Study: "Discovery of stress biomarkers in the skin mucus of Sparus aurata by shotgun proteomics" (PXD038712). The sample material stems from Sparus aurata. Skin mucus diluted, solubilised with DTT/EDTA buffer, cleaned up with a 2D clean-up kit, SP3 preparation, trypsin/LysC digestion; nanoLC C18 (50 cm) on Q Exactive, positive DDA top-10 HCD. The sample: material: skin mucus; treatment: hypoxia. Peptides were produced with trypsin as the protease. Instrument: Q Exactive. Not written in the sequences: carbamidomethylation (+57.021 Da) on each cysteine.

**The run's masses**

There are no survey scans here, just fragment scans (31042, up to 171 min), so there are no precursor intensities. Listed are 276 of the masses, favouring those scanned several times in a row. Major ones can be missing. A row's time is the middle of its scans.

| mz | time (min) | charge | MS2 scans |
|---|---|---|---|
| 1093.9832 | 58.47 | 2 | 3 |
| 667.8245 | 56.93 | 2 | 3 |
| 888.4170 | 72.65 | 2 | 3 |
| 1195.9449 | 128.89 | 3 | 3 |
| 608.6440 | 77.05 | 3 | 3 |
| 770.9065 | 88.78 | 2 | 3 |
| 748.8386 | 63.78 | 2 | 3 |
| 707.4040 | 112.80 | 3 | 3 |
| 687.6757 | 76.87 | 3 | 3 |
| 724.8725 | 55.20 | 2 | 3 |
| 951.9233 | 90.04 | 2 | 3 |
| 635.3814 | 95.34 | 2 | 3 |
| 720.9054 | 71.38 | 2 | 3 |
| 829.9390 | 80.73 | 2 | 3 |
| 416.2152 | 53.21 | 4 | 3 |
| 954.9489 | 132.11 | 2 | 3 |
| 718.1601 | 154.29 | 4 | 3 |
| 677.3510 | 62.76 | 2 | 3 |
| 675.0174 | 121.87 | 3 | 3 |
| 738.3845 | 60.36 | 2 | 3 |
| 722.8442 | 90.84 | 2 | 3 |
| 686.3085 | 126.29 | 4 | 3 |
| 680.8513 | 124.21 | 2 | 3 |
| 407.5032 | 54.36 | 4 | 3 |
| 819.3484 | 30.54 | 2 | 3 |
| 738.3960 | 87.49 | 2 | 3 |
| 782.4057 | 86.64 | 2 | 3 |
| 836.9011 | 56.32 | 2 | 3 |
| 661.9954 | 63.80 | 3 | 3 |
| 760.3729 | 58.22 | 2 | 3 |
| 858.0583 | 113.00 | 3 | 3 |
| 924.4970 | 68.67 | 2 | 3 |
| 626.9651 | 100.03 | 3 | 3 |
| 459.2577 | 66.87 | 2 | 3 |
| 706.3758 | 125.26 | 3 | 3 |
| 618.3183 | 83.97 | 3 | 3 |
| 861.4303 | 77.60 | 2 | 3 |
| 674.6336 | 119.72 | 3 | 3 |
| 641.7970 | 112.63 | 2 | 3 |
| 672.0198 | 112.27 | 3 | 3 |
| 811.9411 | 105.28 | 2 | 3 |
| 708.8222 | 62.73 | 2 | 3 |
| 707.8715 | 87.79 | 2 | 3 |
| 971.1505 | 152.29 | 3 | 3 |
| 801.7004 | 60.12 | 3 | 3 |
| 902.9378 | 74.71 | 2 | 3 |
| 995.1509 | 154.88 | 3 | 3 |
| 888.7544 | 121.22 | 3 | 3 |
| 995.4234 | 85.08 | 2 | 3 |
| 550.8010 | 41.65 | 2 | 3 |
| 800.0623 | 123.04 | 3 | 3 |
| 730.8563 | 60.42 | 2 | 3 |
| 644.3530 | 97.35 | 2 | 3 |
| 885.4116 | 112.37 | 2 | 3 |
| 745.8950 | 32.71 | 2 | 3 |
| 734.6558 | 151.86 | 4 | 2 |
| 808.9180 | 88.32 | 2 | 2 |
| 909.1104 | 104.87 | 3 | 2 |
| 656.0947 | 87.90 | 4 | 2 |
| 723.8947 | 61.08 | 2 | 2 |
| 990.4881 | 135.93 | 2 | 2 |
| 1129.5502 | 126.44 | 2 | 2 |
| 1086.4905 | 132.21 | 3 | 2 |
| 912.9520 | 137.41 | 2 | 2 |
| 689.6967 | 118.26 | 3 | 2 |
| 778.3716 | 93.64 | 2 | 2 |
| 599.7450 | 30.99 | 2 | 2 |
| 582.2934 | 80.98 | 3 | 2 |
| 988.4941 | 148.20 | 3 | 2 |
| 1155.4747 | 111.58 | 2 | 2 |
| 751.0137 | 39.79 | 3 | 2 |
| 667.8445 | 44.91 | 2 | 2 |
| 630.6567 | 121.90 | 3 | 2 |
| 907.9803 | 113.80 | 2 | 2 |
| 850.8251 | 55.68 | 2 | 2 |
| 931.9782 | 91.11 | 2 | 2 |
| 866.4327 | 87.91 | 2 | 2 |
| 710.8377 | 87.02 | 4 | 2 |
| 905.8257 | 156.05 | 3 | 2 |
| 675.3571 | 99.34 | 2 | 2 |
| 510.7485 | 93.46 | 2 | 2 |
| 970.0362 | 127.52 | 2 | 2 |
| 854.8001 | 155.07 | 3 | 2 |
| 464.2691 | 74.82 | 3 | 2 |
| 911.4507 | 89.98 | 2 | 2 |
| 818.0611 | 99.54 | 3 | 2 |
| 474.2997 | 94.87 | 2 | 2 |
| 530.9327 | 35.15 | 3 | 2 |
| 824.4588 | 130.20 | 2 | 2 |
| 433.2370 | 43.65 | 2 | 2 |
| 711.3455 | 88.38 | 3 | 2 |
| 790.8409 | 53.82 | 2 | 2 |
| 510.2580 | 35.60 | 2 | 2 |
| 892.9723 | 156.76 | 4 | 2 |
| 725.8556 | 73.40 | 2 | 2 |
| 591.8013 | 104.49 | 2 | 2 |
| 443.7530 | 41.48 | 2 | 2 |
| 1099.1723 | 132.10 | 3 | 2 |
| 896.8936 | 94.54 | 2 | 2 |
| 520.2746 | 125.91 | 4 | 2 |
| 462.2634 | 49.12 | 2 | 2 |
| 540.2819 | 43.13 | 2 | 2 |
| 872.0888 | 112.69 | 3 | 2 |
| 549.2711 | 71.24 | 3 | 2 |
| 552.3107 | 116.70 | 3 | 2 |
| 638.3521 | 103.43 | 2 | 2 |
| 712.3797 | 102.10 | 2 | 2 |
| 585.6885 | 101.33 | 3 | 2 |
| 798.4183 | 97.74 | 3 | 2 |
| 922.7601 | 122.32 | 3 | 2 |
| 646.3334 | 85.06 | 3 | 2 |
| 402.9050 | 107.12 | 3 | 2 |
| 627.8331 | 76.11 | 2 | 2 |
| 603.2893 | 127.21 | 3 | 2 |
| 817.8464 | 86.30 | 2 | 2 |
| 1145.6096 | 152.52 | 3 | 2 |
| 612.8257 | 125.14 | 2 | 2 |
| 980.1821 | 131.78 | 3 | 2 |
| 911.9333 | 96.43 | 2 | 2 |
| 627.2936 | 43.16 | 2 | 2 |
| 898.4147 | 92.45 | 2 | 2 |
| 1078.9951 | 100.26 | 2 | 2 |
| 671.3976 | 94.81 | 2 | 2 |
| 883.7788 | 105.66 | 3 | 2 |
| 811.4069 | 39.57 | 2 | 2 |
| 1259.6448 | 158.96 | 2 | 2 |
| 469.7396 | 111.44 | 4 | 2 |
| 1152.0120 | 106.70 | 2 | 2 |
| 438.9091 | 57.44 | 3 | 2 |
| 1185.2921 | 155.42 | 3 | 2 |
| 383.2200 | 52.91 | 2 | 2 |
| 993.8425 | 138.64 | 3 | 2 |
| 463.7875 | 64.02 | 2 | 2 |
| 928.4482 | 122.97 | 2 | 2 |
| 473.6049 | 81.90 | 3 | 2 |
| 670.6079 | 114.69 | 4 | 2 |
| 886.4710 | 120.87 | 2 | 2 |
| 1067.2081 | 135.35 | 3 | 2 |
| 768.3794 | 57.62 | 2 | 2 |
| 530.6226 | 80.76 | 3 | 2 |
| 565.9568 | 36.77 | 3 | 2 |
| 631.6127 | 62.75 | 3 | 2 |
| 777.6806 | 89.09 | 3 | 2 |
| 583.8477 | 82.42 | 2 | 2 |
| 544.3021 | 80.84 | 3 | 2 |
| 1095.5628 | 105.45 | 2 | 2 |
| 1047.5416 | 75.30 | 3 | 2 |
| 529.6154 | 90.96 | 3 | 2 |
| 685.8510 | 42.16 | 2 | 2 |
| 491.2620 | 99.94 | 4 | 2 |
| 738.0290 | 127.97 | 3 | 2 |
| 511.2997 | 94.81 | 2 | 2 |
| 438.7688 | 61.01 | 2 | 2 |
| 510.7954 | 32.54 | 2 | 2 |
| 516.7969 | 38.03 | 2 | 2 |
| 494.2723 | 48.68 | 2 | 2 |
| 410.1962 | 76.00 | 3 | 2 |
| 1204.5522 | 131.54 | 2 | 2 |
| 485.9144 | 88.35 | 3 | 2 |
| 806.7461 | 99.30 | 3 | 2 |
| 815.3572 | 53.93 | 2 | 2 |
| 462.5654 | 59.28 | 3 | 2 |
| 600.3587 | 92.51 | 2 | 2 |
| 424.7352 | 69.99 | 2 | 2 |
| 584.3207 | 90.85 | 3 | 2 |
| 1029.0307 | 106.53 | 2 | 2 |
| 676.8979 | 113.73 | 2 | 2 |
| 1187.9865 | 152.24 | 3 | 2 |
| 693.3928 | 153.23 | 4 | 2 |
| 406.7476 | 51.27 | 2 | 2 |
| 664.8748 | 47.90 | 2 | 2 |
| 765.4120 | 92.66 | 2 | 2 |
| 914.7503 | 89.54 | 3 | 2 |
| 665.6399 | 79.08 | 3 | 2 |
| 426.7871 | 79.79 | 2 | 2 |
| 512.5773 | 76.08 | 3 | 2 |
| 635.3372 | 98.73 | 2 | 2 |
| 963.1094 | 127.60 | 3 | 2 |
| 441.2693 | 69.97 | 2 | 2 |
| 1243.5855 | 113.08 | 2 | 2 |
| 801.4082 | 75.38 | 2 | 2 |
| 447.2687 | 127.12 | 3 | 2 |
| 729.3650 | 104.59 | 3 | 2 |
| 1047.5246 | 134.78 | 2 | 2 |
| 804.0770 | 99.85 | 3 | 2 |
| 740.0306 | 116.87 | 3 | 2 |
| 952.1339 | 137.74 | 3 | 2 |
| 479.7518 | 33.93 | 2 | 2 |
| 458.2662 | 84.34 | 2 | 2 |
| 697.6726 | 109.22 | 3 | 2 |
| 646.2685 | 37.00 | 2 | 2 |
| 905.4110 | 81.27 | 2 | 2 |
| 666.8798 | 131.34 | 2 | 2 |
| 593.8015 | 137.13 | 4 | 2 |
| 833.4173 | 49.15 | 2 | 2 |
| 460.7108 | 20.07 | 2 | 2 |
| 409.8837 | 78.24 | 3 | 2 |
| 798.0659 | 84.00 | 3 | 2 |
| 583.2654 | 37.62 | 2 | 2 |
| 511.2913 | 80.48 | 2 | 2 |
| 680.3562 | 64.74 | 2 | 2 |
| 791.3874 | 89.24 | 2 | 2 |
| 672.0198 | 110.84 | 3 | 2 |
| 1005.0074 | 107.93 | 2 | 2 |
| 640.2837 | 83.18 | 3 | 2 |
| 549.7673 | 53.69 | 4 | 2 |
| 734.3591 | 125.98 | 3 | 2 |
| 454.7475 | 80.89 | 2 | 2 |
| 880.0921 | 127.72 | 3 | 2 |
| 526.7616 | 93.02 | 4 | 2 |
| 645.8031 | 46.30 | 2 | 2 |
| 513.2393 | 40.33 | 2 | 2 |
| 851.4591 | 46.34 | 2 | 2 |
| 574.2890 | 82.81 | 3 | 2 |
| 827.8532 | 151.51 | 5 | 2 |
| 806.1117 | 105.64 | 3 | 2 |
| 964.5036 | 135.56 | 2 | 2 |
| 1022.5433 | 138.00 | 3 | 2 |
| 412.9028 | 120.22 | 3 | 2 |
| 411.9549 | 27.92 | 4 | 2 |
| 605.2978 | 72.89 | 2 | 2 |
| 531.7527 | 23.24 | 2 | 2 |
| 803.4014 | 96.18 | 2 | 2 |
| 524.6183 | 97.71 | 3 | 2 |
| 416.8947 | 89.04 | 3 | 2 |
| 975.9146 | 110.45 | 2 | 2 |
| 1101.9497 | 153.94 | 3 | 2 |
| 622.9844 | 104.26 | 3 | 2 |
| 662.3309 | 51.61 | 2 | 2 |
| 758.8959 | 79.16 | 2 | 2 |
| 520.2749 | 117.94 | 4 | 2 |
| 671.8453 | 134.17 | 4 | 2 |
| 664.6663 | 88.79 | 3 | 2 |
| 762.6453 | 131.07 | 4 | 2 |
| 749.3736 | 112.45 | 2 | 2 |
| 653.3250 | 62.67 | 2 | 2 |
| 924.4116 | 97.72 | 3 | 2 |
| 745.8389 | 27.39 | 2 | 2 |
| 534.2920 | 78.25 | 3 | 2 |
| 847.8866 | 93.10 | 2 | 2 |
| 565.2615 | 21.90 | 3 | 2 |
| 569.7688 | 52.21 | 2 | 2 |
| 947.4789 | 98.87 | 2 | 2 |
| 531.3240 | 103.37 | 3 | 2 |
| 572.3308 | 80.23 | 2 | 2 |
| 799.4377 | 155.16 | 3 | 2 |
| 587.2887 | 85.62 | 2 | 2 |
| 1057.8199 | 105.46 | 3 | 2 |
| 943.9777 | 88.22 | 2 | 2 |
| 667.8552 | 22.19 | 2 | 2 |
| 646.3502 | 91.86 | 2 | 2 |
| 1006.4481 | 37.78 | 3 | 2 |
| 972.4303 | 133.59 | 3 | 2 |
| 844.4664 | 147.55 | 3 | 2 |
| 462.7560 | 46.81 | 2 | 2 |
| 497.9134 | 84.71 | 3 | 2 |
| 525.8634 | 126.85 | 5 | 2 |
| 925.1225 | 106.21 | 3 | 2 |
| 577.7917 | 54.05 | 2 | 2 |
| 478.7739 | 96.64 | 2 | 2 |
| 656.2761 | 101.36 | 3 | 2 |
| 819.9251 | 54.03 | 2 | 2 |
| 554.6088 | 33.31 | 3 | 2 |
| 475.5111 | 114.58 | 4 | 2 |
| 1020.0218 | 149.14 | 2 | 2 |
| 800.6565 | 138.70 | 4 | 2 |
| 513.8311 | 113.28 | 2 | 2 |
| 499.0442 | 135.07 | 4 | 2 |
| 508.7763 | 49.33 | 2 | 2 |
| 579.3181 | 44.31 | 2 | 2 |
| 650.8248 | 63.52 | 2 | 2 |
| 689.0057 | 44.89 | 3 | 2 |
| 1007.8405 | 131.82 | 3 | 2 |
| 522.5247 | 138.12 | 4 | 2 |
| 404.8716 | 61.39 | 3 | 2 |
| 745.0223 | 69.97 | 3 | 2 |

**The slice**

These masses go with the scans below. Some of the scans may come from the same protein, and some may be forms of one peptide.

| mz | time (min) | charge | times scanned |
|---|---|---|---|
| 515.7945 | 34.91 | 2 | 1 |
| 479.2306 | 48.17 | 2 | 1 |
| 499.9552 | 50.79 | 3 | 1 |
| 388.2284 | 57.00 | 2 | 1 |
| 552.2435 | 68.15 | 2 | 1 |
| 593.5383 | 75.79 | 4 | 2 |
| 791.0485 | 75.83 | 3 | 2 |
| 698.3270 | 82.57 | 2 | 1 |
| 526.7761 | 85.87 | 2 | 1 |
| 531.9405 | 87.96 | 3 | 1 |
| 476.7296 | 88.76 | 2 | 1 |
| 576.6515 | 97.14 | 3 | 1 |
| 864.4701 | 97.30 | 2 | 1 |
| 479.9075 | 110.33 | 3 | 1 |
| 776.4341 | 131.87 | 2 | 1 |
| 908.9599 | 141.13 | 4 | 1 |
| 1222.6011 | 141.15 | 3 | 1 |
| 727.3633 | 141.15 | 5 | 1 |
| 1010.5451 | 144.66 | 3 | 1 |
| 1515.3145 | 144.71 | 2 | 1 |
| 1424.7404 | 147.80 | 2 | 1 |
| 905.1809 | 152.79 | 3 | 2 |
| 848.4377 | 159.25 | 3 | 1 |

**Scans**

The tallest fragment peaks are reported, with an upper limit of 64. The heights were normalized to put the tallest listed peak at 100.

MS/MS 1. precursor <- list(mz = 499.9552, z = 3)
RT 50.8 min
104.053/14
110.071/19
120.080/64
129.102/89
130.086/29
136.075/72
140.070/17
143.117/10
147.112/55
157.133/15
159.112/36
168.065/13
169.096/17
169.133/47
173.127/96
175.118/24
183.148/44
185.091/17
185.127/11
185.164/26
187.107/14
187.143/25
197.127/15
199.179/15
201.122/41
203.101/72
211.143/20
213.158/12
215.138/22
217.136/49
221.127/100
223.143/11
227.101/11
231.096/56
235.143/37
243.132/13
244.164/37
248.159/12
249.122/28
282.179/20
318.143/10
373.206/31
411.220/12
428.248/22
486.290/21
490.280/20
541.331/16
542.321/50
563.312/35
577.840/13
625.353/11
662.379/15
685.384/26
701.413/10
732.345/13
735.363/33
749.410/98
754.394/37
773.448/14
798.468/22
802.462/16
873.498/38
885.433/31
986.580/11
Call: TEIAPIATSKLPEK, 99%
Source protein: Coatomer subunit gamma (COPG2, A0A671Z1E9)
What each peak is:
| m/z | ion |
|---|---|
| 129.102 | y(1)-H2O |
| 203.101 | a(2) |
| 231.096 | b(2) |
| 147.112 | y(1) |
| 542.321 | y(10)²⁺ |
| 873.498 | y(8) |
| 373.206 | y(3) |
| 130.086 | y(1)-NH3 |
| 428.248 | y(8)-H2O²⁺ |
| 486.290 | y(4) |
| 282.179 | int IAP |
| 802.462 | y(7) |
| 187.107 | y(3)²⁺ |
| 577.840 | y(11)²⁺ |
| 411.220 | int EIAP |
| 625.353 | b(6) |
| 986.580 | y(9) |
| 701.413 | y(6) |

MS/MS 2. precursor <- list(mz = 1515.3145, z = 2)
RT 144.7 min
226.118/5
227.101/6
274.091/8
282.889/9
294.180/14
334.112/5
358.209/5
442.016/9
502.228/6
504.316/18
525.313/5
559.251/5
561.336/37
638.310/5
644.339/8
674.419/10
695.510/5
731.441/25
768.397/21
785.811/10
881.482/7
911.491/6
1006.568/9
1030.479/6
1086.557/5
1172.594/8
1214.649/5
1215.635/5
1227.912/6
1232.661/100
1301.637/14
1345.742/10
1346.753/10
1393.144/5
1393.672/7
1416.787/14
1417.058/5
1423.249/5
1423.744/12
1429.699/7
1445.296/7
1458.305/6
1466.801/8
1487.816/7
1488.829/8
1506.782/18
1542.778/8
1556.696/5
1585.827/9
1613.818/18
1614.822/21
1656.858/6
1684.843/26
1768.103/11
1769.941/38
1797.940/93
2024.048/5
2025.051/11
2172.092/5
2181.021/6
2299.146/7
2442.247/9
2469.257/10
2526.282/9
Call: LAPSRQDIYQEQLAAIPEFQGLGPLFK, 99%
Source protein: Coatomer subunit gamma (COPG2, A0A671Z1E9)
What each peak is:
| m/z | ion |
|---|---|
| 1232.661 | y(11) |
| 1797.940 | b(16) |
| 1769.941 | a(16) |
| 561.336 | y(5) |
| 1684.843 | b(15) |
| 731.441 | y(7) |
| 1614.822 | b(14) isotope |
| 768.397 | b(7) |
| 504.316 | y(4) |
| 1613.818 | b(14) |
| 1506.782 | precursor-NH3²⁺ |
| 1301.637 | b(11) |
| 294.180 | y(2) |
| 1416.787 | y(13) |
| 1423.744 | y(25)²⁺ isotope |
| 2025.051 | b(18) isotope |
| 1346.753 | y(12) isotope |
| 1345.742 | y(12) |
| 674.419 | y(6) |
| 2469.257 | b(22) |
| 1006.568 | y(9) |
| 2526.282 | b(23) |
| 1585.827 | a(14) |
| 1172.594 | b(10) |
| 1542.778 | b(13) |
| 1488.829 | y(14) isotope |
| 1429.699 | b(12) |
| 2299.146 | b(20) |
| 1487.816 | y(14) |
| 881.482 | b(8) |
| 227.101 | int PE |
| 1656.858 | a(15) |
| 502.228 | int PEFQ |
| 1423.249 | y(25)²⁺ |
| 1215.635 | y(11)-NH3 |
| 2024.048 | b(18) |
| 358.209 | int PLF |
| 559.251 | int PEFQG |
| 525.313 | b(5) |
| 1214.649 | y(11)-H2O |

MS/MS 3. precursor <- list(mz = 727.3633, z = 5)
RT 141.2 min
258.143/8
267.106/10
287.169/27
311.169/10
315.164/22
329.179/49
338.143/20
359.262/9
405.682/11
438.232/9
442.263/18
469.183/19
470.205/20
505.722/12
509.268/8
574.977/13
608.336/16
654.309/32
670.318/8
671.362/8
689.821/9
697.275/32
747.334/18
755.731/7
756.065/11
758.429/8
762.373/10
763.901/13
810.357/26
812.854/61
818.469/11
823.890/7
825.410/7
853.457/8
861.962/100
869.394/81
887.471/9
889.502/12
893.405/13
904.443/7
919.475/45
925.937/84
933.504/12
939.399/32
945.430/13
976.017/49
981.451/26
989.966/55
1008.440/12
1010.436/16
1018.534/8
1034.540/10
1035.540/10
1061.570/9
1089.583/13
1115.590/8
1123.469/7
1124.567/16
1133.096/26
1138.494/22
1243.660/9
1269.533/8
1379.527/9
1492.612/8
Call: EHAMPMLEAQMVSGGIIDPVNSHRVPIDVAYQK, 98%
Source protein: Plectin b (LOC115567390, A0A671WSJ2)
What each peak is:
| m/z | ion |
|---|---|
| 861.962 | y(15)²⁺ |
| 976.017 | y(17)²⁺ |
| 919.475 | y(16)²⁺ |
| 697.275 | b(6) |
| 939.399 | b(8) |
| 810.357 | b(7) |
| 1133.096 | y(21)²⁺ |
| 1138.494 | b(10) |
| 315.164 | int SGGI |
| 338.143 | b(3) |
| 470.205 | b(8)²⁺ |
| 469.183 | b(4) |
| 1010.436 | b(9) |
| 608.336 | y(5) |
| 574.977 | y(15)³⁺ |
| 1089.583 | y(20)²⁺ |
| 763.901 | y(13)²⁺ |
| 505.722 | b(9)²⁺ |
| 933.504 | y(8) |
| 756.065 | y(21)³⁺ isotope |
| 405.682 | b(7)²⁺ |
| 267.106 | b(2) |
| 311.169 | int PVN |
| 438.232 | y(3) |
| 1269.533 | b(11) |
| 509.268 | y(4) |
| 670.318 | int PMLEAQ |
| 258.143 | y(2)-NH3 |
| 755.731 | y(21)³⁺ |
Probably co-isolated: SLQLLMDRVDDMCQDIVK, charge 3, m/z 727.02; its peaks: b(3) 329.179, y(3) 359.262, b(4) 442.263, y(6) 762.373, y(8) 1008.440, y(9) 1123.469

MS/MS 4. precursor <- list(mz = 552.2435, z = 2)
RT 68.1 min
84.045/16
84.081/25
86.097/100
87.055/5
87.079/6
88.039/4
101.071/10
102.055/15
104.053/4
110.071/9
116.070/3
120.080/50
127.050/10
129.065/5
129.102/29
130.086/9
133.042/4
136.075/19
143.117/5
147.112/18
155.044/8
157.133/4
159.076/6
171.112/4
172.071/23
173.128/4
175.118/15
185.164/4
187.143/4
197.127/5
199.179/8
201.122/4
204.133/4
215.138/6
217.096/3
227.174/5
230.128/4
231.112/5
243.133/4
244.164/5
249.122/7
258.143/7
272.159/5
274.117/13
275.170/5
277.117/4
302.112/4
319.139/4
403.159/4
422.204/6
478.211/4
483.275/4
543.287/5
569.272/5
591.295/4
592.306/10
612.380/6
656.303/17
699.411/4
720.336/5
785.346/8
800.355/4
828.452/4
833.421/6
Call: GNFESFM(+15.99)QK, 99%
Source protein: glutamine--fructose-6-phosphate transaminase (isomerizing) (GFPT2, A0A671WFI5)
What each peak is:
| m/z | ion |
|---|---|
| 120.080 | imm. F |
| 129.102 | y(1)-H2O |
| 84.081 | imm. K-NH3 |
| 172.071 | b(2) |
| 147.112 | y(1) |
| 656.303 | y(5) |
| 84.045 | imm. E-H2O |
| 102.055 | imm. E |
| 592.306 | y(5)-CH4SO |
| 101.071 | imm. Q |
| 130.086 | y(1)-NH3 |
| 155.044 | b(2)-NH3 |
| 785.346 | y(6) |
| 258.143 | y(2)-NH3 |
| 422.204 | y(3) |
| 87.055 | imm. N |
| 569.272 | y(4) |
| 275.170 | y(2) |
| 104.053 | imm. M |
| 319.139 | b(3) |
| 302.112 | b(3)-NH3 |

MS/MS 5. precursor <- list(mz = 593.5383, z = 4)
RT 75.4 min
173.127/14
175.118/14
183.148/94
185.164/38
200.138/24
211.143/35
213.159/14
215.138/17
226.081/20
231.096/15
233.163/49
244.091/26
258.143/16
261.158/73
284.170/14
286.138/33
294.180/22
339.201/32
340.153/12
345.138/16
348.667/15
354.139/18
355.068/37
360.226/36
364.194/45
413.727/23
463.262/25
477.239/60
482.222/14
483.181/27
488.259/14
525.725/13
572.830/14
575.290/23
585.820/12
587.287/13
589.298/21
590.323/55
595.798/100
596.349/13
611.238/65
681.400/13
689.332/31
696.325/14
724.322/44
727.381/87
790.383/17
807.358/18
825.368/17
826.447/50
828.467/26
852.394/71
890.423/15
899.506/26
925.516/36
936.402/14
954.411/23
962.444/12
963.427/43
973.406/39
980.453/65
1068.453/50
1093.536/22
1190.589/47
Call: SEHEQLTENIPIQYNSGHFK, 99%
Source protein: glutamine--fructose-6-phosphate transaminase (isomerizing) (GFPT2, A0A671WFI5)
What each peak is:
| m/z | ion |
|---|---|
| 595.798 | y(10)²⁺ |
| 852.394 | y(7) |
| 980.453 | y(8) |
| 611.238 | b(5) |
| 1068.453 | b(9) |
| 1190.589 | y(10) |
| 724.322 | b(6) |
| 963.427 | y(8)-NH3 |
| 339.201 | int PIQ |
| 689.332 | y(6) |
| 483.181 | b(4) |
| 954.411 | b(8) |
| 575.290 | y(5) |
| 1093.536 | y(9) |
| 294.180 | y(2) |
| 807.358 | b(7)-H2O |
| 354.139 | b(3) |
| 825.368 | b(7) |
| 345.138 | int TEN |
| 488.259 | y(4) |
| 696.325 | a(6) |
| 482.222 | y(8)-NH3²⁺ |
| 936.402 | b(8)-H2O |
| 587.287 | y(10)-NH3²⁺ |
| 525.725 | b(9)-H2O²⁺ |
| 962.444 | y(8)-H2O |

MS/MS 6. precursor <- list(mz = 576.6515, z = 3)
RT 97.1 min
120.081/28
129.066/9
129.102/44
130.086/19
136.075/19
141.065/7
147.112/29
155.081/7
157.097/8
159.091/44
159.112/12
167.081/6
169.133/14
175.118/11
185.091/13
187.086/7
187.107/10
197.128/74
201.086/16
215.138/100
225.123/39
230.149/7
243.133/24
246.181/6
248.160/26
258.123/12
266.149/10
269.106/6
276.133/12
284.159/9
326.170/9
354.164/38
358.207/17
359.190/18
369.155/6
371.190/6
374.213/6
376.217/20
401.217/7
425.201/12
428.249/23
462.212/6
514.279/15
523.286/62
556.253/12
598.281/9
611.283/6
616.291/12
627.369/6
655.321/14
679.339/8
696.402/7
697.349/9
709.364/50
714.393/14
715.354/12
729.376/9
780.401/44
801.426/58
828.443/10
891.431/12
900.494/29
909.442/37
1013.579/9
Call: VPSVSSSALVSSLHMVK, 99%
Source protein: Coatomer subunit gamma (COPG2, A0A671Z1E9)
What each peak is:
| m/z | ion |
|---|---|
| 197.128 | b(2) |
| 801.426 | y(7) |
| 129.102 | y(1)-H2O |
| 900.494 | y(8) |
| 147.112 | y(1) |
| 130.086 | y(1)-NH3 |
| 359.190 | int SSAL |
| 514.279 | y(4) |
| 714.393 | y(6) |
| 169.133 | a(2) |
| 715.354 | b(8) |
| 266.149 | b(3)-H2O |
| 828.443 | b(9) |
| 697.349 | b(8)-H2O |
| 1013.579 | y(9) |
| 284.159 | b(3) |
| 401.217 | y(7)²⁺ |
| 246.181 | y(2) |
| 371.190 | int PSVS |
| 627.369 | y(5) |
Probably co-isolated: ELEAWFQTK, charge 2, m/z 576.29; its peaks: b(2) 243.133, y(2) 248.160, y(3) 376.217, y(4) 523.286, y(5) 709.364, y(6) 780.401, y(7) 909.442

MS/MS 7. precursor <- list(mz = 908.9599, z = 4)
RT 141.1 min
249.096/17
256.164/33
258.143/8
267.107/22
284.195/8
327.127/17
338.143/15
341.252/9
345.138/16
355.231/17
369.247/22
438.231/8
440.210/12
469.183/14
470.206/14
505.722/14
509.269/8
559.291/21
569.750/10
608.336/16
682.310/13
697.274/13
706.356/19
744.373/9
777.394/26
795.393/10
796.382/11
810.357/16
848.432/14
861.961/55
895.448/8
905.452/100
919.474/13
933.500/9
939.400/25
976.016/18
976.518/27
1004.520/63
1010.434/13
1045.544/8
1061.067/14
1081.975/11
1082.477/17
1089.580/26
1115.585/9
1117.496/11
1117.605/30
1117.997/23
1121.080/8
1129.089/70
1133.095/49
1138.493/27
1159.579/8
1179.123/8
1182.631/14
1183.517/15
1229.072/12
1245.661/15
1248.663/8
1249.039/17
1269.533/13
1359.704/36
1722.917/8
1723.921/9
The same neutral mass as scan 3, at another charge and at about the same time. The peaks in common include that scan's y(4), y(5), y(8), y(15)²⁺, y(16)²⁺, y(17)²⁺, y(20)²⁺ and y(21)²⁺.
Call: EHAMPMLEAQMVSGGIIDPVNSHRVPIDVAYQK, 99%
Source protein: Plectin b (LOC115567390, A0A671WSJ2)
What each peak is:
| m/z | ion |
|---|---|
| 861.961 | y(15)²⁺ |
| 1133.095 | y(21)²⁺ |
| 1138.493 | b(10) |
| 976.518 | y(17)²⁺ isotope |
| 1089.580 | y(20)²⁺ |
| 939.400 | b(8) |
| 267.107 | b(2) |
| 976.016 | y(17)²⁺ |
| 249.096 | b(2)-H2O |
| 810.357 | b(7) |
| 608.336 | y(5) |
| 338.143 | b(3) |
| 505.722 | b(9)²⁺ |
| 1182.631 | y(22)²⁺ |
| 470.206 | b(8)²⁺ |
| 1061.067 | y(19)²⁺ |
| 469.183 | b(4) |
| 919.474 | y(16)²⁺ |
| 1010.434 | b(9) |
| 697.274 | b(6) |
| 1269.533 | b(11) |
| 569.750 | b(10)²⁺ |
| 1723.921 | y(15) isotope |
| 933.500 | y(8) |
| 438.231 | y(3) |
| 509.269 | y(4) |
| 284.195 | int GII |
| 258.143 | y(2)-NH3 |
| 1722.917 | y(15) |

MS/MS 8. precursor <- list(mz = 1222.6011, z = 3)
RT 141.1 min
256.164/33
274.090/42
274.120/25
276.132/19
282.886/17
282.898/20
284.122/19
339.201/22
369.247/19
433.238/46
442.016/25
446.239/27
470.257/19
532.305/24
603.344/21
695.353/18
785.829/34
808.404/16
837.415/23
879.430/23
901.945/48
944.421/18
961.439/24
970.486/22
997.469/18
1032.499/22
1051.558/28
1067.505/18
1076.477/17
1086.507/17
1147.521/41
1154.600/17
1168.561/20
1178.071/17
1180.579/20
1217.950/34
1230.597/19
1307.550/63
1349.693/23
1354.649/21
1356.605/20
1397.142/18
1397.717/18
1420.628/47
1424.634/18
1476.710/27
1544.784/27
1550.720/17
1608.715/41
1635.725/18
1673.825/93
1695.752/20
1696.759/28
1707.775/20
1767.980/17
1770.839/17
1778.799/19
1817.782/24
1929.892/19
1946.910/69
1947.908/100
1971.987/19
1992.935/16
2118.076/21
Call: LNTEALVLEREEFEPTVFQLCADNDEAVSQAK, 90%
Source protein: Poly [ADP-ribose] polymerase (LOC115581324, A0A671UDR1)
What each peak is:
| m/z | ion |
|---|---|
| 1673.825 | b(14) |
| 1307.550 | y(12) |
| 1420.628 | y(13) |
| 433.238 | y(4) |
| 1147.521 | y(11) |
| 1696.759 | y(15) isotope |
| 1544.784 | b(13) |
| 532.305 | y(5) |
| 837.415 | b(14)²⁺ |
| 2118.076 | b(18) |
| 603.344 | y(6) |
| 1695.752 | y(15) |
| 944.421 | y(9)-NH3 |
| 1397.717 | b(12) |
| 1076.477 | y(10) |
| 1992.935 | y(18) |

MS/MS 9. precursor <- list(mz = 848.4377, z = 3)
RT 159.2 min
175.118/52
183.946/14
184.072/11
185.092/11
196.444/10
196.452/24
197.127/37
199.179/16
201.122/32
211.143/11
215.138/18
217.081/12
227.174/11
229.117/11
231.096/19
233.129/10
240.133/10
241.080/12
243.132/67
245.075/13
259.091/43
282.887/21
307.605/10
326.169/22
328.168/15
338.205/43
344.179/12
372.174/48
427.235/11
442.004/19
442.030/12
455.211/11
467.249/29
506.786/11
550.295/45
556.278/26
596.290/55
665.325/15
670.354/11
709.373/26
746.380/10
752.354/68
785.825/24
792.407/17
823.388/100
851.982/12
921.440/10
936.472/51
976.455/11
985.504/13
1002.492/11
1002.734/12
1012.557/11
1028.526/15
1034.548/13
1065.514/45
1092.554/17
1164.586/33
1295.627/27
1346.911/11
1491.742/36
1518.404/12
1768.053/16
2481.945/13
Call: (-17.03)-QILEELTELPVMVELASDFLDR, 99%
Source protein: glutamine--fructose-6-phosphate transaminase (isomerizing) (GFPT2, A0A671WFI5)
What each peak is:
| m/z | ion |
|---|---|
| 823.388 | y(7) |
| 752.354 | y(6) |
| 243.132 | int LE |
| 596.290 | b(5) |
| 175.118 | y(1) |
| 936.472 | y(8) |
| 372.174 | int LEE |
| 1065.514 | y(9) |
| 550.295 | y(4) |
| 259.091 | int EE |
| 338.205 | b(3) |
| 197.127 | a(2) |
| 1491.742 | y(13) |
| 1164.586 | y(10) |
| 201.122 | int VE-CO |
| 467.249 | b(4) |
| 1295.627 | y(11) |
| 556.278 | int PVMVE |
| 709.373 | b(6) |
| 326.169 | int ELT-H2O |
| 231.096 | int TE |
| 215.138 | int LT |
| 792.407 | b(7)-H2O |
| 199.179 | int IL-CO |
| 665.325 | y(5) |
| 328.168 | int PVM |
| 241.080 | int EE-H2O |
| 344.179 | int ELT |
| 227.174 | int IL |
| 229.117 | int VE |
| 211.143 | int LP |
| 427.235 | int PVMV |
| 746.380 | y(13)²⁺ |

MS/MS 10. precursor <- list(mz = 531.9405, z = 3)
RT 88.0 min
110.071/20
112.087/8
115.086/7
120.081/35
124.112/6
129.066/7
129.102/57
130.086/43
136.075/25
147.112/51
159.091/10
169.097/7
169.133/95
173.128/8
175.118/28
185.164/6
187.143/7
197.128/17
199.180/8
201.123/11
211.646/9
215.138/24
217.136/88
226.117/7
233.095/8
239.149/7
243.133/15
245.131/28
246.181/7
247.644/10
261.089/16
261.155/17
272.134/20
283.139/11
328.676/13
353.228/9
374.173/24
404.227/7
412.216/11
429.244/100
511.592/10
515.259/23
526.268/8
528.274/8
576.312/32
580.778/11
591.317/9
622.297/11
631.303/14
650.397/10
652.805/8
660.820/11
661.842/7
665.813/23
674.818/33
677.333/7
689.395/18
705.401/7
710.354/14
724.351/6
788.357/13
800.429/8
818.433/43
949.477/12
Call: RDIRDIMEMTSVK, 99%
Source protein: Plectin b (LOC115567390, A0A671WSJ2)
What each peak is:
| m/z | ion |
|---|---|
| 129.102 | y(1)-H2O |
| 147.112 | y(1) |
| 130.086 | y(1)-NH3 |
| 674.818 | b(11)²⁺ |
| 374.173 | int IME |
| 665.813 | b(11)-H2O²⁺ |
| 515.259 | b(8)²⁺ |
| 272.134 | b(2) |
| 631.303 | b(10)²⁺ |
| 710.354 | y(12)-H2O²⁺ |
| 328.676 | b(5)²⁺ |
| 580.778 | b(9)²⁺ |
| 622.297 | b(10)-H2O²⁺ |
| 526.268 | precursor-NH3³⁺ |
| 112.087 | imm. R-NH3 |
| 246.181 | y(2) |
| 661.842 | y(11)²⁺ |
| 724.351 | b(12)²⁺ |

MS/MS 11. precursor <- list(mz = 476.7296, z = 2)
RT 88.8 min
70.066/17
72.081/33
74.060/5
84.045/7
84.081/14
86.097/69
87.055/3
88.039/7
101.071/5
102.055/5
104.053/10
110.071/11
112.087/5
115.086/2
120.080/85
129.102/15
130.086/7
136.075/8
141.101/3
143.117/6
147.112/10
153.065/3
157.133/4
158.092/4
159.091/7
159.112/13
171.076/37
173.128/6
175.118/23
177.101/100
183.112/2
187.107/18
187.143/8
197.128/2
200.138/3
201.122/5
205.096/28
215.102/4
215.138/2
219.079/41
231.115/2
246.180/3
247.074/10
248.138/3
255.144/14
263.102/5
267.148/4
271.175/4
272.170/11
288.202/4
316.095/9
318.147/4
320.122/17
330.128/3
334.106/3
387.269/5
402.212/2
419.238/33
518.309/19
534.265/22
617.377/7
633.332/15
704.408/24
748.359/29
Call: GFDVDFPR, 99%
Source protein: glutamine--fructose-6-phosphate transaminase (isomerizing) (GFPT2, A0A671WFI5)
What each peak is:
| m/z | ion |
|---|---|
| 177.101 | a(2) |
| 120.080 | imm. F |
| 72.081 | imm. V |
| 419.238 | y(3) |
| 748.359 | y(6) |
| 205.096 | b(2) |
| 175.118 | y(1) |
| 534.265 | y(4) |
| 187.107 | int DV-CO |
| 70.066 | imm. P |
| 320.122 | b(3) |
| 633.332 | y(5) |
| 255.144 | y(2)-NH3 |
| 272.170 | y(2) |
| 88.039 | imm. D |
| 263.102 | int FD |
| 112.087 | imm. R-NH3 |
| 158.092 | y(1)-NH3 |
| 215.102 | int DV |
| 330.128 | int DVD |
| 402.212 | y(3)-NH3 |
Probably co-isolated: DMSVMVLR, charge 2, m/z 475.74; its peaks: b(2) 247.074, y(2) 288.202, b(3) 334.106, y(3) 387.269, y(4) 518.309, y(5) 617.377, y(6) 704.408

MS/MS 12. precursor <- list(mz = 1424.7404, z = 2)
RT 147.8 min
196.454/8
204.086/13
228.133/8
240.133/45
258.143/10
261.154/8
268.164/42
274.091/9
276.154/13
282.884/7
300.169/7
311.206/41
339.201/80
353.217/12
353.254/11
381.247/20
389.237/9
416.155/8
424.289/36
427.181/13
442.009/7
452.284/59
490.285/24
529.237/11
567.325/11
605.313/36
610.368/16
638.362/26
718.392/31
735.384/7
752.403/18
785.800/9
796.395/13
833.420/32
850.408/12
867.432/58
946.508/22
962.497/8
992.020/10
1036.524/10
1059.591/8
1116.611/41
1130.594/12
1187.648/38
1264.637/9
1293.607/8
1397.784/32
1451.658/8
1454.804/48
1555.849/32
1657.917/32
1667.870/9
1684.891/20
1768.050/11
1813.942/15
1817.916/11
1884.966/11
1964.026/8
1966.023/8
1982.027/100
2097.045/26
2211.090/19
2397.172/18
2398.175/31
Call: APAVIWNDPAEETGPIAGILDIDTLEK, 99%
Source protein: Plectin b (LOC115567390, A0A671WSJ2)
What each peak is:
| m/z | ion |
|---|---|
| 1982.027 | y(19) |
| 339.201 | b(4) |
| 452.284 | b(5) |
| 867.432 | b(8) |
| 1454.804 | y(14) |
| 240.133 | b(3) |
| 268.164 | int PAV |
| 311.206 | a(4) |
| 1116.611 | y(10) |
| 1187.648 | y(11) |
| 605.313 | y(5) |
| 424.289 | a(5) |
| 833.420 | y(7) |
| 1555.849 | y(15) |
| 1397.784 | y(13) |
| 2398.175 | y(22) isotope |
| 718.392 | y(6) |
| 2097.045 | y(20) |
| 638.362 | b(6) |
| 490.285 | y(4) |
| 946.508 | y(8) |
| 381.247 | int PAVI |
| 1684.891 | y(16) |
| 2211.090 | y(21) |
| 2397.172 | y(22) |
| 752.403 | b(7) |
| 610.368 | a(6) |
| 1813.942 | y(17) |
| 427.181 | int PAEE |
| 276.154 | y(2) |
| 850.408 | b(8)-NH3 |
| 1884.966 | y(18) |
| 529.237 | int IWND |
| 567.325 | int PAVIW |
| 258.143 | y(2)-H2O |
| 389.237 | y(3) |
| 1667.870 | y(16)-NH3 |
| 1964.026 | y(19)-H2O |
| 1451.658 | b(14) |
| 416.155 | int WND |
| 1293.607 | b(12) |
| 1059.591 | y(9) |
| 735.384 | b(7)-NH3 |
| 300.169 | int IW |

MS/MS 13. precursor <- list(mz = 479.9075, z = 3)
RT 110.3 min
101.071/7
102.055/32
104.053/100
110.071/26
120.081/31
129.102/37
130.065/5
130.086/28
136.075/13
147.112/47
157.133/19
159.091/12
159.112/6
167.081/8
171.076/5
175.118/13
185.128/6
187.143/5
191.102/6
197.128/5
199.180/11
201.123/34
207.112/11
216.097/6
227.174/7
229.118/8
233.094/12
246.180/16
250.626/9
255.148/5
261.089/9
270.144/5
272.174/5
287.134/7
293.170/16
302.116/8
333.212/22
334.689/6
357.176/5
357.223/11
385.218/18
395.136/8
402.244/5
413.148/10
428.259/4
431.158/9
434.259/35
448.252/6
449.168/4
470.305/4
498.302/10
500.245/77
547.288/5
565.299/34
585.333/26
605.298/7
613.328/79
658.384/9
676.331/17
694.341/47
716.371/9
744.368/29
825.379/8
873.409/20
Against scan 10, this peptide measures about 156.10 Da lighter. Shared peaks include scan 10's y(1) and y(2). Shifted by that mass, divided by the ion's charge: that scan's b(5)²⁺ to 250.626 (b(4)²⁺ here).
Call: DIRDIMEMTSVK, 99%
Source protein: Plectin b (LOC115567390, A0A671WSJ2)
What each peak is:
| m/z | ion |
|---|---|
| 104.053 | imm. M |
| 613.328 | b(5) |
| 500.245 | b(4) |
| 147.112 | y(1) |
| 694.341 | y(6) |
| 129.102 | y(1)-H2O |
| 434.259 | y(4) |
| 201.123 | a(2) |
| 565.299 | y(5) |
| 102.055 | imm. E |
| 744.368 | b(6) |
| 130.086 | y(1)-NH3 |
| 585.333 | a(5) |
| 333.212 | y(3) |
| 873.409 | b(7) |
| 385.218 | b(3) |
| 676.331 | y(6)-H2O |
| 246.180 | y(2) |
| 233.094 | int MT |
| 357.223 | a(3) |
| 498.302 | int IRDI |
| 716.371 | a(6) |
| 250.626 | b(4)²⁺ |
| 261.089 | int ME |
| 825.379 | y(7) |
| 229.118 | b(2) |
| 605.298 | y(10)²⁺ |
| 547.288 | y(5)-H2O |
| 449.168 | int EMTS |

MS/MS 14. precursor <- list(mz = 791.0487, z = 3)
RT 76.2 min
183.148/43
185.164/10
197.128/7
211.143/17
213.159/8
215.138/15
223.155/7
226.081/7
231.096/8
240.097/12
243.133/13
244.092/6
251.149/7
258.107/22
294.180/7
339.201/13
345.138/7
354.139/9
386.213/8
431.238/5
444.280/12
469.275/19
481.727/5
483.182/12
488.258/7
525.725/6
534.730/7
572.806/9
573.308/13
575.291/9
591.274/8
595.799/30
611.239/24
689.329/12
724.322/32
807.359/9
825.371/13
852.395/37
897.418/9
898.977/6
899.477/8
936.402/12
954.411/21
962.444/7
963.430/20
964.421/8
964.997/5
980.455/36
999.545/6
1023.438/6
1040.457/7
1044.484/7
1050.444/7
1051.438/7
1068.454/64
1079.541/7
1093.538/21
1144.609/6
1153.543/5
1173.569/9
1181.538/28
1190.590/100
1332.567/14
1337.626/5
Same neutral mass as scan 5, in a different charge state. Recurring here: scan 5's y(4), y(5), y(6), y(7), y(8), y(9), y(10) and y(10)²⁺.
Call: SEHEQLTENIPIQYNSGHFK, 99%
Source protein: glutamine--fructose-6-phosphate transaminase (isomerizing) (GFPT2, A0A671WFI5)
What each peak is:
| m/z | ion |
|---|---|
| 1190.590 | y(10) |
| 1068.454 | b(9) |
| 183.148 | int IP-CO |
| 852.395 | y(7) |
| 980.455 | y(8) |
| 724.322 | b(6) |
| 595.799 | y(10)²⁺ |
| 1181.538 | b(10) |
| 611.239 | b(5) |
| 258.107 | int EQ |
| 1093.538 | y(9) |
| 954.411 | b(8) |
| 963.430 | y(8)-NH3 |
| 211.143 | int IP |
| 215.138 | int LT |
| 825.371 | b(7) |
| 339.201 | int PIQ |
| 240.097 | int EQ-H2O |
| 936.402 | b(8)-H2O |
| 689.329 | y(6) |
| 483.182 | b(4) |
| 354.139 | b(3) |
| 807.359 | b(7)-H2O |
| 575.291 | y(5) |
| 1173.569 | y(10)-NH3 |
| 231.096 | int TE |
| 591.274 | b(10)²⁺ |
| 962.444 | y(8)-H2O |
| 488.258 | y(4) |
| 294.180 | y(2) |
| 345.138 | int TEN |
| 1051.438 | b(9)-H2O isotope |
| 1050.444 | b(9)-H2O |
| 226.081 | int EN-H2O |
| 197.128 | int LT-H2O |
| 1040.457 | a(9) |
| 534.730 | b(9)²⁺ |
| 244.092 | int EN |
| 525.725 | b(9)-H2O²⁺ |
| 481.727 | y(8)-H2O²⁺ |
| 1153.543 | a(10) |
| 431.238 | y(3) |

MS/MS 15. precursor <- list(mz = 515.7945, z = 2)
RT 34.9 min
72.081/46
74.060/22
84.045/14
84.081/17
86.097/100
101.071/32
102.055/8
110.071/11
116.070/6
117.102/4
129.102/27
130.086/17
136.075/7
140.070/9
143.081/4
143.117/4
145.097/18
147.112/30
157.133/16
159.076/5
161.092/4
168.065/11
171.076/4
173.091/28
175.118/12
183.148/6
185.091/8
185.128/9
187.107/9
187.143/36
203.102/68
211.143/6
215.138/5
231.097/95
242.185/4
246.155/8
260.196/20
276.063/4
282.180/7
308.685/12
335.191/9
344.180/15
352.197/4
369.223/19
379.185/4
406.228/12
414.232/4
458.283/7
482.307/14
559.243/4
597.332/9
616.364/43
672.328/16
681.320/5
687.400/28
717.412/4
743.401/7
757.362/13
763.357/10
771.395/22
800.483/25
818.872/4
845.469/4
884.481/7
Against scan 1, the neutral mass is about 467.27 Da lighter. The peaks in common include scan 1's b(2) and y(1). Shifted by that mass, divided by the ion's charge: that scan's y(7) to 335.191 (y(3) here), y(8) to 406.228 (y(4) here), y(10)²⁺ to 308.685 (y(6)²⁺ here).
Call: TEIAPIATSK, 99%
Source protein: Coatomer subunit gamma (COPG2, A0A671Z1E9)
What each peak is:
| m/z | ion |
|---|---|
| 86.097 | imm. L/I |
| 231.097 | b(2) |
| 203.102 | a(2) |
| 616.364 | y(6) |
| 147.112 | y(1) |
| 173.091 | int AT |
| 687.400 | y(7) |
| 129.102 | y(1)-H2O |
| 800.483 | y(8) |
| 74.060 | a(1) |
| 145.097 | int AT-CO |
| 130.086 | y(1)-NH3 |
| 84.081 | imm. K-NH3 |
| 157.133 | int IA-CO |
| 344.180 | b(3) |
| 84.045 | imm. E-H2O |
| 308.685 | y(6)²⁺ |
| 406.228 | y(4) |
| 185.128 | int IA |
| 335.191 | y(3) |
| 102.055 | imm. E |
| 282.180 | int IAP |
| 183.148 | int PI-CO |
| 211.143 | int PI |

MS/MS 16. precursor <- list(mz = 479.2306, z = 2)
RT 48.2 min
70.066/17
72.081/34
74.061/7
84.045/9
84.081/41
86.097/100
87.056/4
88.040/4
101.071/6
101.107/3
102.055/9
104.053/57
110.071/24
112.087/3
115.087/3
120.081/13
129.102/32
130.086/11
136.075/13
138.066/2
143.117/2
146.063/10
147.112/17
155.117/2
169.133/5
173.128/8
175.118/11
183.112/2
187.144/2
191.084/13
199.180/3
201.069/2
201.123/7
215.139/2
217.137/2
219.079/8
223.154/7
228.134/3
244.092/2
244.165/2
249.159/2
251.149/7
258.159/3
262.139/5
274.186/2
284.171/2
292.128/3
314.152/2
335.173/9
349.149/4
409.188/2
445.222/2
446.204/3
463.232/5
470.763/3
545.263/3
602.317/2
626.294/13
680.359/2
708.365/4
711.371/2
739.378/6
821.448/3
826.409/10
Call: MSIYQGMK, 99%
Source protein: Plectin b (LOC115567390, A0A671WSJ2)
What each peak is:
| m/z | ion |
|---|---|
| 86.097 | imm. L/I |
| 104.053 | imm. M |
| 84.081 | imm. K-NH3 |
| 129.102 | y(1)-H2O |
| 147.112 | y(1) |
| 191.084 | a(2) |
| 626.294 | y(5) |
| 136.075 | imm. Y |
| 130.086 | y(1)-NH3 |
| 826.409 | y(7) |
| 84.045 | imm. Q-NH3 |
| 335.173 | y(3) |
| 219.079 | b(2) |
| 173.128 | int SI-CO |
| 201.123 | int SI |
| 739.378 | y(6) |
| 101.071 | imm. Q |
| 463.232 | y(4) |
| 349.149 | int YQG |
| 292.128 | int YQ |
| 446.204 | y(4)-NH3 |
| 101.107 | imm. K |
| 183.112 | int SI-H2O |
| 314.152 | b(3)-H2O |
| 445.222 | y(4)-H2O |
| 201.069 | b(2)-H2O |

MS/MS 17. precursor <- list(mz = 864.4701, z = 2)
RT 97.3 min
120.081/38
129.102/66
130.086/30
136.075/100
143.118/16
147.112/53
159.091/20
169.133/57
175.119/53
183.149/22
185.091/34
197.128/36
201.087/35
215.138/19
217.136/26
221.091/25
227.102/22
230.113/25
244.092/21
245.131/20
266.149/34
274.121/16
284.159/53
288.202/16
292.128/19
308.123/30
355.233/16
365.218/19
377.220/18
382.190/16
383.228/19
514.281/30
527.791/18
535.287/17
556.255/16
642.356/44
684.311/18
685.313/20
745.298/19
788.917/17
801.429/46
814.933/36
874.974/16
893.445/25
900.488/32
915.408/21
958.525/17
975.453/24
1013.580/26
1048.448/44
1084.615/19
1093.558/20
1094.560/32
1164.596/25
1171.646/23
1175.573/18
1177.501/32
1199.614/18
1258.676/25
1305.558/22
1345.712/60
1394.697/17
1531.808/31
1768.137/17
The same neutral mass as scan 6, in a different charge state and at about the same time. Recurring here: scan 6's b(2), b(3), y(1), y(4), y(7), y(8) and y(9).
Call: VPSVSSSALVSSLHMVK, 99%
Source protein: Coatomer subunit gamma (COPG2, A0A671Z1E9)
What each peak is:
| m/z | ion |
|---|---|
| 129.102 | y(1)-H2O |
| 1345.712 | y(13) |
| 169.133 | a(2) |
| 147.112 | y(1) |
| 284.159 | b(3) |
| 801.429 | y(7) |
| 814.933 | y(16)²⁺ |
| 197.128 | b(2) |
| 266.149 | b(3)-H2O |
| 900.488 | y(8) |
| 1531.808 | y(15) |
| 130.086 | y(1)-NH3 |
| 514.281 | y(4) |
| 1013.580 | y(9) |
| 1258.676 | y(12) |
| 1171.646 | y(11) |
| 1084.615 | y(10) |
| 365.218 | b(4)-H2O |
| 383.228 | b(4) |
| 377.220 | y(3) |
| 355.233 | a(4) |
| 382.190 | int LHM |

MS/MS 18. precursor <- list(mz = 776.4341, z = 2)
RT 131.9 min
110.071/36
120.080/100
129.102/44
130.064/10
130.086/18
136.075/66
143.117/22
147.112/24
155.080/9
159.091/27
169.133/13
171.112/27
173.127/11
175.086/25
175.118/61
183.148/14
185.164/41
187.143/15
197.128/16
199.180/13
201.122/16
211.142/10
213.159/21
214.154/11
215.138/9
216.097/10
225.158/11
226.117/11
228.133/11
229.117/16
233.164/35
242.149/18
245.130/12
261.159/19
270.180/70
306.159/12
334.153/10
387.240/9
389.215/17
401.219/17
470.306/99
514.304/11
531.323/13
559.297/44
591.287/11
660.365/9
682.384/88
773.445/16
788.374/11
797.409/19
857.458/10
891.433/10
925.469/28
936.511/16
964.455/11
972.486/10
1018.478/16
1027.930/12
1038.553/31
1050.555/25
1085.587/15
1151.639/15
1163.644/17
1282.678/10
Call: GLVMLLQDPDPVVR, 99%
Source protein: Maestro heat-like repeat family member 1 (mroh1, A0A671WT89)
What each peak is:
| m/z | ion |
|---|---|
| 470.306 | y(4) |
| 682.384 | y(6) |
| 270.180 | b(3) |
| 175.118 | y(1) |
| 1038.553 | y(9) |
| 925.469 | y(8) |
| 171.112 | b(2) |
| 143.117 | a(2) |
| 797.409 | y(7) |
| 401.219 | b(4) |
| 1151.639 | y(10) |
| 514.304 | b(5) |
| 1282.678 | y(11) |

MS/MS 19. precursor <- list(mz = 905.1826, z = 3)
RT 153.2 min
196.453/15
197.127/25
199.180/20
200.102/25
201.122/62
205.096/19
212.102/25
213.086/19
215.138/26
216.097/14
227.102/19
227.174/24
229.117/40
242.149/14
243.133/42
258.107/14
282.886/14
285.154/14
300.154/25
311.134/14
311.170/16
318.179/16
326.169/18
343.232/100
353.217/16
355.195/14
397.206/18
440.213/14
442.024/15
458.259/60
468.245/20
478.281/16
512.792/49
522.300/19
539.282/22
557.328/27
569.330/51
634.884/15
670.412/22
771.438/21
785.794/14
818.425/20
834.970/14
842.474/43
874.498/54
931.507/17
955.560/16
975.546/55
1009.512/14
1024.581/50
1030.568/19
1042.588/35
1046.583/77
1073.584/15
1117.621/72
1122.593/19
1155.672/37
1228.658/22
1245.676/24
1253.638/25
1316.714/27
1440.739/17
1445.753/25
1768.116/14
Call: GFIKPEVALSLLEAQAATGFIVDPVK, 90%
Source protein: Plectin b (LOC115567390, A0A671WSJ2)
What each peak is:
| m/z | ion |
|---|---|
| 343.232 | y(3) |
| 1046.583 | y(10) |
| 1117.621 | y(11) |
| 201.122 | int LS |
| 458.259 | y(4) |
| 975.546 | y(9) |
| 874.498 | y(8) |
| 569.330 | b(11)-H2O²⁺ |
| 1024.581 | b(10)-H2O |
| 512.792 | b(10)-H2O²⁺ |
| 842.474 | b(8) |
| 243.133 | int LE |
| 229.117 | int EV |
| 1155.672 | b(11) |
| 1042.588 | b(10) |
| 557.328 | y(5) |
| 1316.714 | y(13) |
| 215.138 | int LE-CO |
| 200.102 | int AQ |
| 1445.753 | y(14) |
| 197.127 | int PV |
| 300.154 | int EVA |
| 1245.676 | y(12) |
| 227.174 | int LL |
| 1228.658 | y(12)-NH3 |
| 670.412 | y(6) |
| 771.438 | b(7) |
| 199.180 | int LL-CO |
| 213.086 | int DP |
| 205.096 | b(2) |
| 227.102 | int PE |
| 326.169 | int PEV |
| 397.206 | int PEVA |
| 318.179 | b(3) |
| 478.281 | b(9)²⁺ |
| 955.560 | b(9) |
| 634.884 | b(12)²⁺ |
| 355.195 | int KPE |

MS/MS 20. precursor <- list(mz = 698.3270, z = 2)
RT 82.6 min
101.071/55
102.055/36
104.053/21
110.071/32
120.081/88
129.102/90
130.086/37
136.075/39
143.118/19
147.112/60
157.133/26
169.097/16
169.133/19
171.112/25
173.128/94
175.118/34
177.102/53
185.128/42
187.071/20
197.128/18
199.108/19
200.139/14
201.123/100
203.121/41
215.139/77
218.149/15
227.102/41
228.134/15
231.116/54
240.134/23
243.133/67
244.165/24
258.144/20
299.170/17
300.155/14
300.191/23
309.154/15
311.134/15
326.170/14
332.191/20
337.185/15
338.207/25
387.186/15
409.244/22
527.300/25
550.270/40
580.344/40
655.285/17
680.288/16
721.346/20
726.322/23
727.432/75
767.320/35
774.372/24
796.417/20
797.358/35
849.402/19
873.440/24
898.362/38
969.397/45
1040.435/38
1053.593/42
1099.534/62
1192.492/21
Call: ELLAAMSSGMEEK, 99%
Source protein: Maestro heat-like repeat family member 1 (mroh1, A0A671WT89)
What each peak is:
| m/z | ion |
|---|---|
| 129.102 | y(1)-H2O |
| 215.139 | a(2) |
| 243.133 | b(2) |
| 147.112 | y(1) |
| 969.397 | y(9) |
| 1040.435 | y(10) |
| 898.362 | y(8) |
| 130.086 | y(1)-NH3 |
| 102.055 | a(1) |
| 767.320 | y(7) |
| 338.207 | b(3)-H2O |
| 409.244 | b(4)-H2O |
| 104.053 | imm. M |
| 258.144 | y(2)-H2O |
| 680.288 | y(6) |
| 387.186 | y(3)-H2O |

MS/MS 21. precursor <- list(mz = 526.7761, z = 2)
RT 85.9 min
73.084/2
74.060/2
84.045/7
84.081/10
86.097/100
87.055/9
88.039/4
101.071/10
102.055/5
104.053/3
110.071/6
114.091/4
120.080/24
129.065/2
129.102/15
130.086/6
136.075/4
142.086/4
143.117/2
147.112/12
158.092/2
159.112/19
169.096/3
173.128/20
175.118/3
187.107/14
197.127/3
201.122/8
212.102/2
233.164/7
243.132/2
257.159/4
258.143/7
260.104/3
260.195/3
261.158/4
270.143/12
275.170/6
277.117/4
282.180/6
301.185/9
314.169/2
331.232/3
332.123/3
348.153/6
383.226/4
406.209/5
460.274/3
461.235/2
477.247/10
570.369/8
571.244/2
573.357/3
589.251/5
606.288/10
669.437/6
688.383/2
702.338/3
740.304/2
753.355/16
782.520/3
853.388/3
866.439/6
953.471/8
Call: VSLFEAMQK, 99%
Source protein: Plectin b (LOC115567390, A0A671WSJ2)
What each peak is:
| m/z | ion |
|---|---|
| 86.097 | imm. L/I |
| 120.080 | imm. F |
| 173.128 | int SL-CO |
| 159.112 | a(2) |
| 753.355 | y(6) |
| 129.102 | y(1)-H2O |
| 187.107 | b(2) |
| 147.112 | y(1) |
| 84.081 | imm. K-NH3 |
| 477.247 | y(4) |
| 606.288 | y(5) |
| 101.071 | imm. Q |
| 201.122 | int SL |
| 953.471 | y(8) |
| 258.143 | y(2)-NH3 |
| 84.045 | imm. E-H2O |
| 233.164 | int LF-CO |
| 282.180 | b(3)-H2O |
| 866.439 | y(7) |
| 130.086 | y(1)-NH3 |
| 348.153 | int FEA |
| 275.170 | y(2) |
| 406.209 | y(3) |
| 102.055 | imm. E |
| 277.117 | int FE |
| 261.158 | int LF |
| 257.159 | y(2)-H2O |
| 104.053 | imm. M |
| 169.096 | b(2)-H2O |
| 332.123 | int EAM |
| 260.104 | int MQ |
| 461.235 | int LFEA |
Probably co-isolated: DTRESLNADLEALK, charge 3, m/z 525.61; its peaks: y(2) 260.195, y(3) 331.232, y(4) 460.274, y(5) 573.357, b(5) 589.251, y(6) 688.383, b(6) 702.338

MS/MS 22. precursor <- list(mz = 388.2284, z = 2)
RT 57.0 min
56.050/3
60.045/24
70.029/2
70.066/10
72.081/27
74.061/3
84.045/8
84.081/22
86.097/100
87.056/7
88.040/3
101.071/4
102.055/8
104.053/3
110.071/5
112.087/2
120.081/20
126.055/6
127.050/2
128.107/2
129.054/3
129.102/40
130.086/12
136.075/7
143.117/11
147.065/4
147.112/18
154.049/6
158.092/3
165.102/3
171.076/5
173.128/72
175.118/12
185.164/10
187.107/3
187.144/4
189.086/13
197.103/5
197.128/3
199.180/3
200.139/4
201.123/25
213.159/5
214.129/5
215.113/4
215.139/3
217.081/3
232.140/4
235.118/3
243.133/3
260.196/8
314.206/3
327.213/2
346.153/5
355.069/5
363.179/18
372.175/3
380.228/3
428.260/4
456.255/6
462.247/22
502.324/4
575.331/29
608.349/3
Call: SLLVMGR, 98%
Source protein: glutamine--fructose-6-phosphate transaminase (isomerizing) (GFPT2, A0A671WFI5)
What each peak is:
| m/z | ion |
|---|---|
| 86.097 | imm. L/I |
| 173.128 | a(2) |
| 575.331 | y(5) |
| 72.081 | imm. V |
| 201.123 | b(2) |
| 60.045 | a(1) |
| 462.247 | y(4) |
| 363.179 | y(3) |
| 175.118 | y(1) |
| 185.164 | int LV-CO |
| 213.159 | int LV |
| 214.129 | y(2)-H2O |
| 346.153 | y(3)-NH3 |
| 215.113 | y(2)-NH3 |
| 232.140 | y(2) |
| 158.092 | y(1)-NH3 |
| 314.206 | b(3) |
| 104.053 | imm. M |
| 112.087 | imm. R-NH3 |

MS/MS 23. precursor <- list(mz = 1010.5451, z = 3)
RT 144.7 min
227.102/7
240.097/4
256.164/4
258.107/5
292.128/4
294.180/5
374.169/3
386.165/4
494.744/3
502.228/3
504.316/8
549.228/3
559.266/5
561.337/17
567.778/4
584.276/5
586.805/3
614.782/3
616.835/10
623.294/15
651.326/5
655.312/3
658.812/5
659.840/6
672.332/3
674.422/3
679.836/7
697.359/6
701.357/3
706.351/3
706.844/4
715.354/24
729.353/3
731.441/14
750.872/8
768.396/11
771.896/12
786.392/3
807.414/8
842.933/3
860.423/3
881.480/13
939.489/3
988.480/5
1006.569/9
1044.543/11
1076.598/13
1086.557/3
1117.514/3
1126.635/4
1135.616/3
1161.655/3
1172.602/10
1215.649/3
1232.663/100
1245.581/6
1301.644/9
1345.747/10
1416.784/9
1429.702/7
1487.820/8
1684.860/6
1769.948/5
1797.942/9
The same neutral mass as scan 2, at another charge and at about the same time. Recurring here: scan 2's y(5), y(6), y(7), y(9), y(11), y(12), y(13) and y(14).
Call: LAPSRQDIYQEQLAAIPEFQGLGPLFK, 99%
Source protein: Coatomer subunit gamma (COPG2, A0A671Z1E9)
What each peak is:
| m/z | ion |
|---|---|
| 1232.663 | y(11) |
| 715.354 | b(12)²⁺ |
| 561.337 | y(5) |
| 731.441 | y(7) |
| 881.480 | b(8) |
| 771.896 | b(13)²⁺ |
| 768.396 | b(7) |
| 1044.543 | b(9) |
| 616.835 | y(11)²⁺ |
| 1345.747 | y(12) |
| 1172.602 | b(10) |
| 1301.644 | b(11) |
| 1006.569 | y(9) |
| 1416.784 | y(13) |
| 1797.942 | b(16) |
| 1487.820 | y(14) |
| 504.316 | y(4) |
| 807.414 | b(14)²⁺ |
| 227.102 | int PE |
| 1429.702 | b(12) |
| 697.359 | int PSRQDI |
| 1684.860 | b(15) |
| 651.326 | b(11)²⁺ |
| 258.107 | int QE |
| 1769.948 | a(16) |
| 294.180 | y(2) |
| 584.276 | int PSRQD |
| 292.128 | int YQ |
| 706.844 | b(12)-NH3²⁺ |
| 386.165 | int QEQ |
| 240.097 | int QE-H2O |
| 256.164 | int LAA |
| 502.228 | int PEFQ |
| 674.422 | y(6) |
| 672.332 | int PEFQGL |
| 842.933 | b(15)²⁺ |
| 939.489 | b(17)-NH3²⁺ |
| 374.169 | int PEF |
| 586.805 | b(10)²⁺ |
| 1135.616 | y(10) |
| 549.228 | int YQEQ |
| 706.351 | b(12)-H2O²⁺ |

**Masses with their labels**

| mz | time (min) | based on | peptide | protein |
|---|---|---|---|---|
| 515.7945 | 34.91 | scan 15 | TEIAPIATSK | COPG2 |
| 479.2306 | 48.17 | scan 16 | MSIYQGMK | Plectin b (A0A671WSJ2) |
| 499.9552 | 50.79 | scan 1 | TEIAPIATSKLPEK | COPG2 |
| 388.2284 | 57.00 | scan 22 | SLLVMGR | GFPT2 |
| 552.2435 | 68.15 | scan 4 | GNFESFM(+15.99)QK | GFPT2 |
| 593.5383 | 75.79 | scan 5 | SEHEQLTENIPIQYNSGHFK | GFPT2 |
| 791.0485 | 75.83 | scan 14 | SEHEQLTENIPIQYNSGHFK | GFPT2 |
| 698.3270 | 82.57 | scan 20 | ELLAAMSSGMEEK | mroh1 |
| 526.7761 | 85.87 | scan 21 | VSLFEAMQK | Plectin b (A0A671WSJ2) |
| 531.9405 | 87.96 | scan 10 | RDIRDIMEMTSVK | Plectin b (A0A671WSJ2) |
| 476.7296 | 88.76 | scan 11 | GFDVDFPR | GFPT2 |
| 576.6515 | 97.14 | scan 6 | VPSVSSSALVSSLHMVK | COPG2 |
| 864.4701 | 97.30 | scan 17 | VPSVSSSALVSSLHMVK | COPG2 |
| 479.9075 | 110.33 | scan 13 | DIRDIMEMTSVK | Plectin b (A0A671WSJ2) |
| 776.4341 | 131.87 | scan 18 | GLVMLLQDPDPVVR | mroh1 |
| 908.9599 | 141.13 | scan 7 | EHAMPMLEAQMVSGGIIDPVNSHRVPIDVAYQK | Plectin b (A0A671WSJ2) |
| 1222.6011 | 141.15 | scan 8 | LNTEALVLEREEFEPTVFQLCADNDEAVSQAK | Poly [ADP-ribose] polymerase (A0A671UDR1) |
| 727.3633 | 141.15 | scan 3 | EHAMPMLEAQMVSGGIIDPVNSHRVPIDVAYQK | Plectin b (A0A671WSJ2) |
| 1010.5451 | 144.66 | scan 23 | LAPSRQDIYQEQLAAIPEFQGLGPLFK | COPG2 |
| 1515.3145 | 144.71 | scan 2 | LAPSRQDIYQEQLAAIPEFQGLGPLFK | COPG2 |
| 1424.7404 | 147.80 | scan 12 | APAVIWNDPAEETGPIAGILDIDTLEK | Plectin b (A0A671WSJ2) |
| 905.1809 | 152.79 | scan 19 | GFIKPEVALSLLEAQAATGFIVDPVK | Plectin b (A0A671WSJ2) |
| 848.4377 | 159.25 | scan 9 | (-17.03)-QILEELTELPVMVELASDFLDR | GFPT2 |

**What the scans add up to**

- Scans 1, 2, 6, 15, 17 and 23: 4 peptides of Coatomer subunit gamma (COPG2, A0A671Z1E9). These scans cover residues 152-168 and 591-631 of its 873 residues.
- Scans 3, 7, 10, 12, 13, 16, 19 and 21: 7 peptides of Plectin b (LOC115567390, A0A671WSJ2). These scans cover residues 3489-3497, 3503-3535, 3714-3726, 3746-3753, 3755-3780 and 4307-4333 of its 4581 residues.
- Scans 4, 5, 9, 11, 14 and 22: 5 peptides of glutamine--fructose-6-phosphate transaminase (isomerizing) (GFPT2, A0A671WFI5). These scans cover residues 213-232, 323-331, 390-411, 543-549 and 669-676 of its 685 residues.
- Scans 18 and 20: 2 peptides of Maestro heat-like repeat family member 1 (mroh1, A0A671WT89). These scans cover residues 1404-1416 and 1612-1625 of its 1636 residues.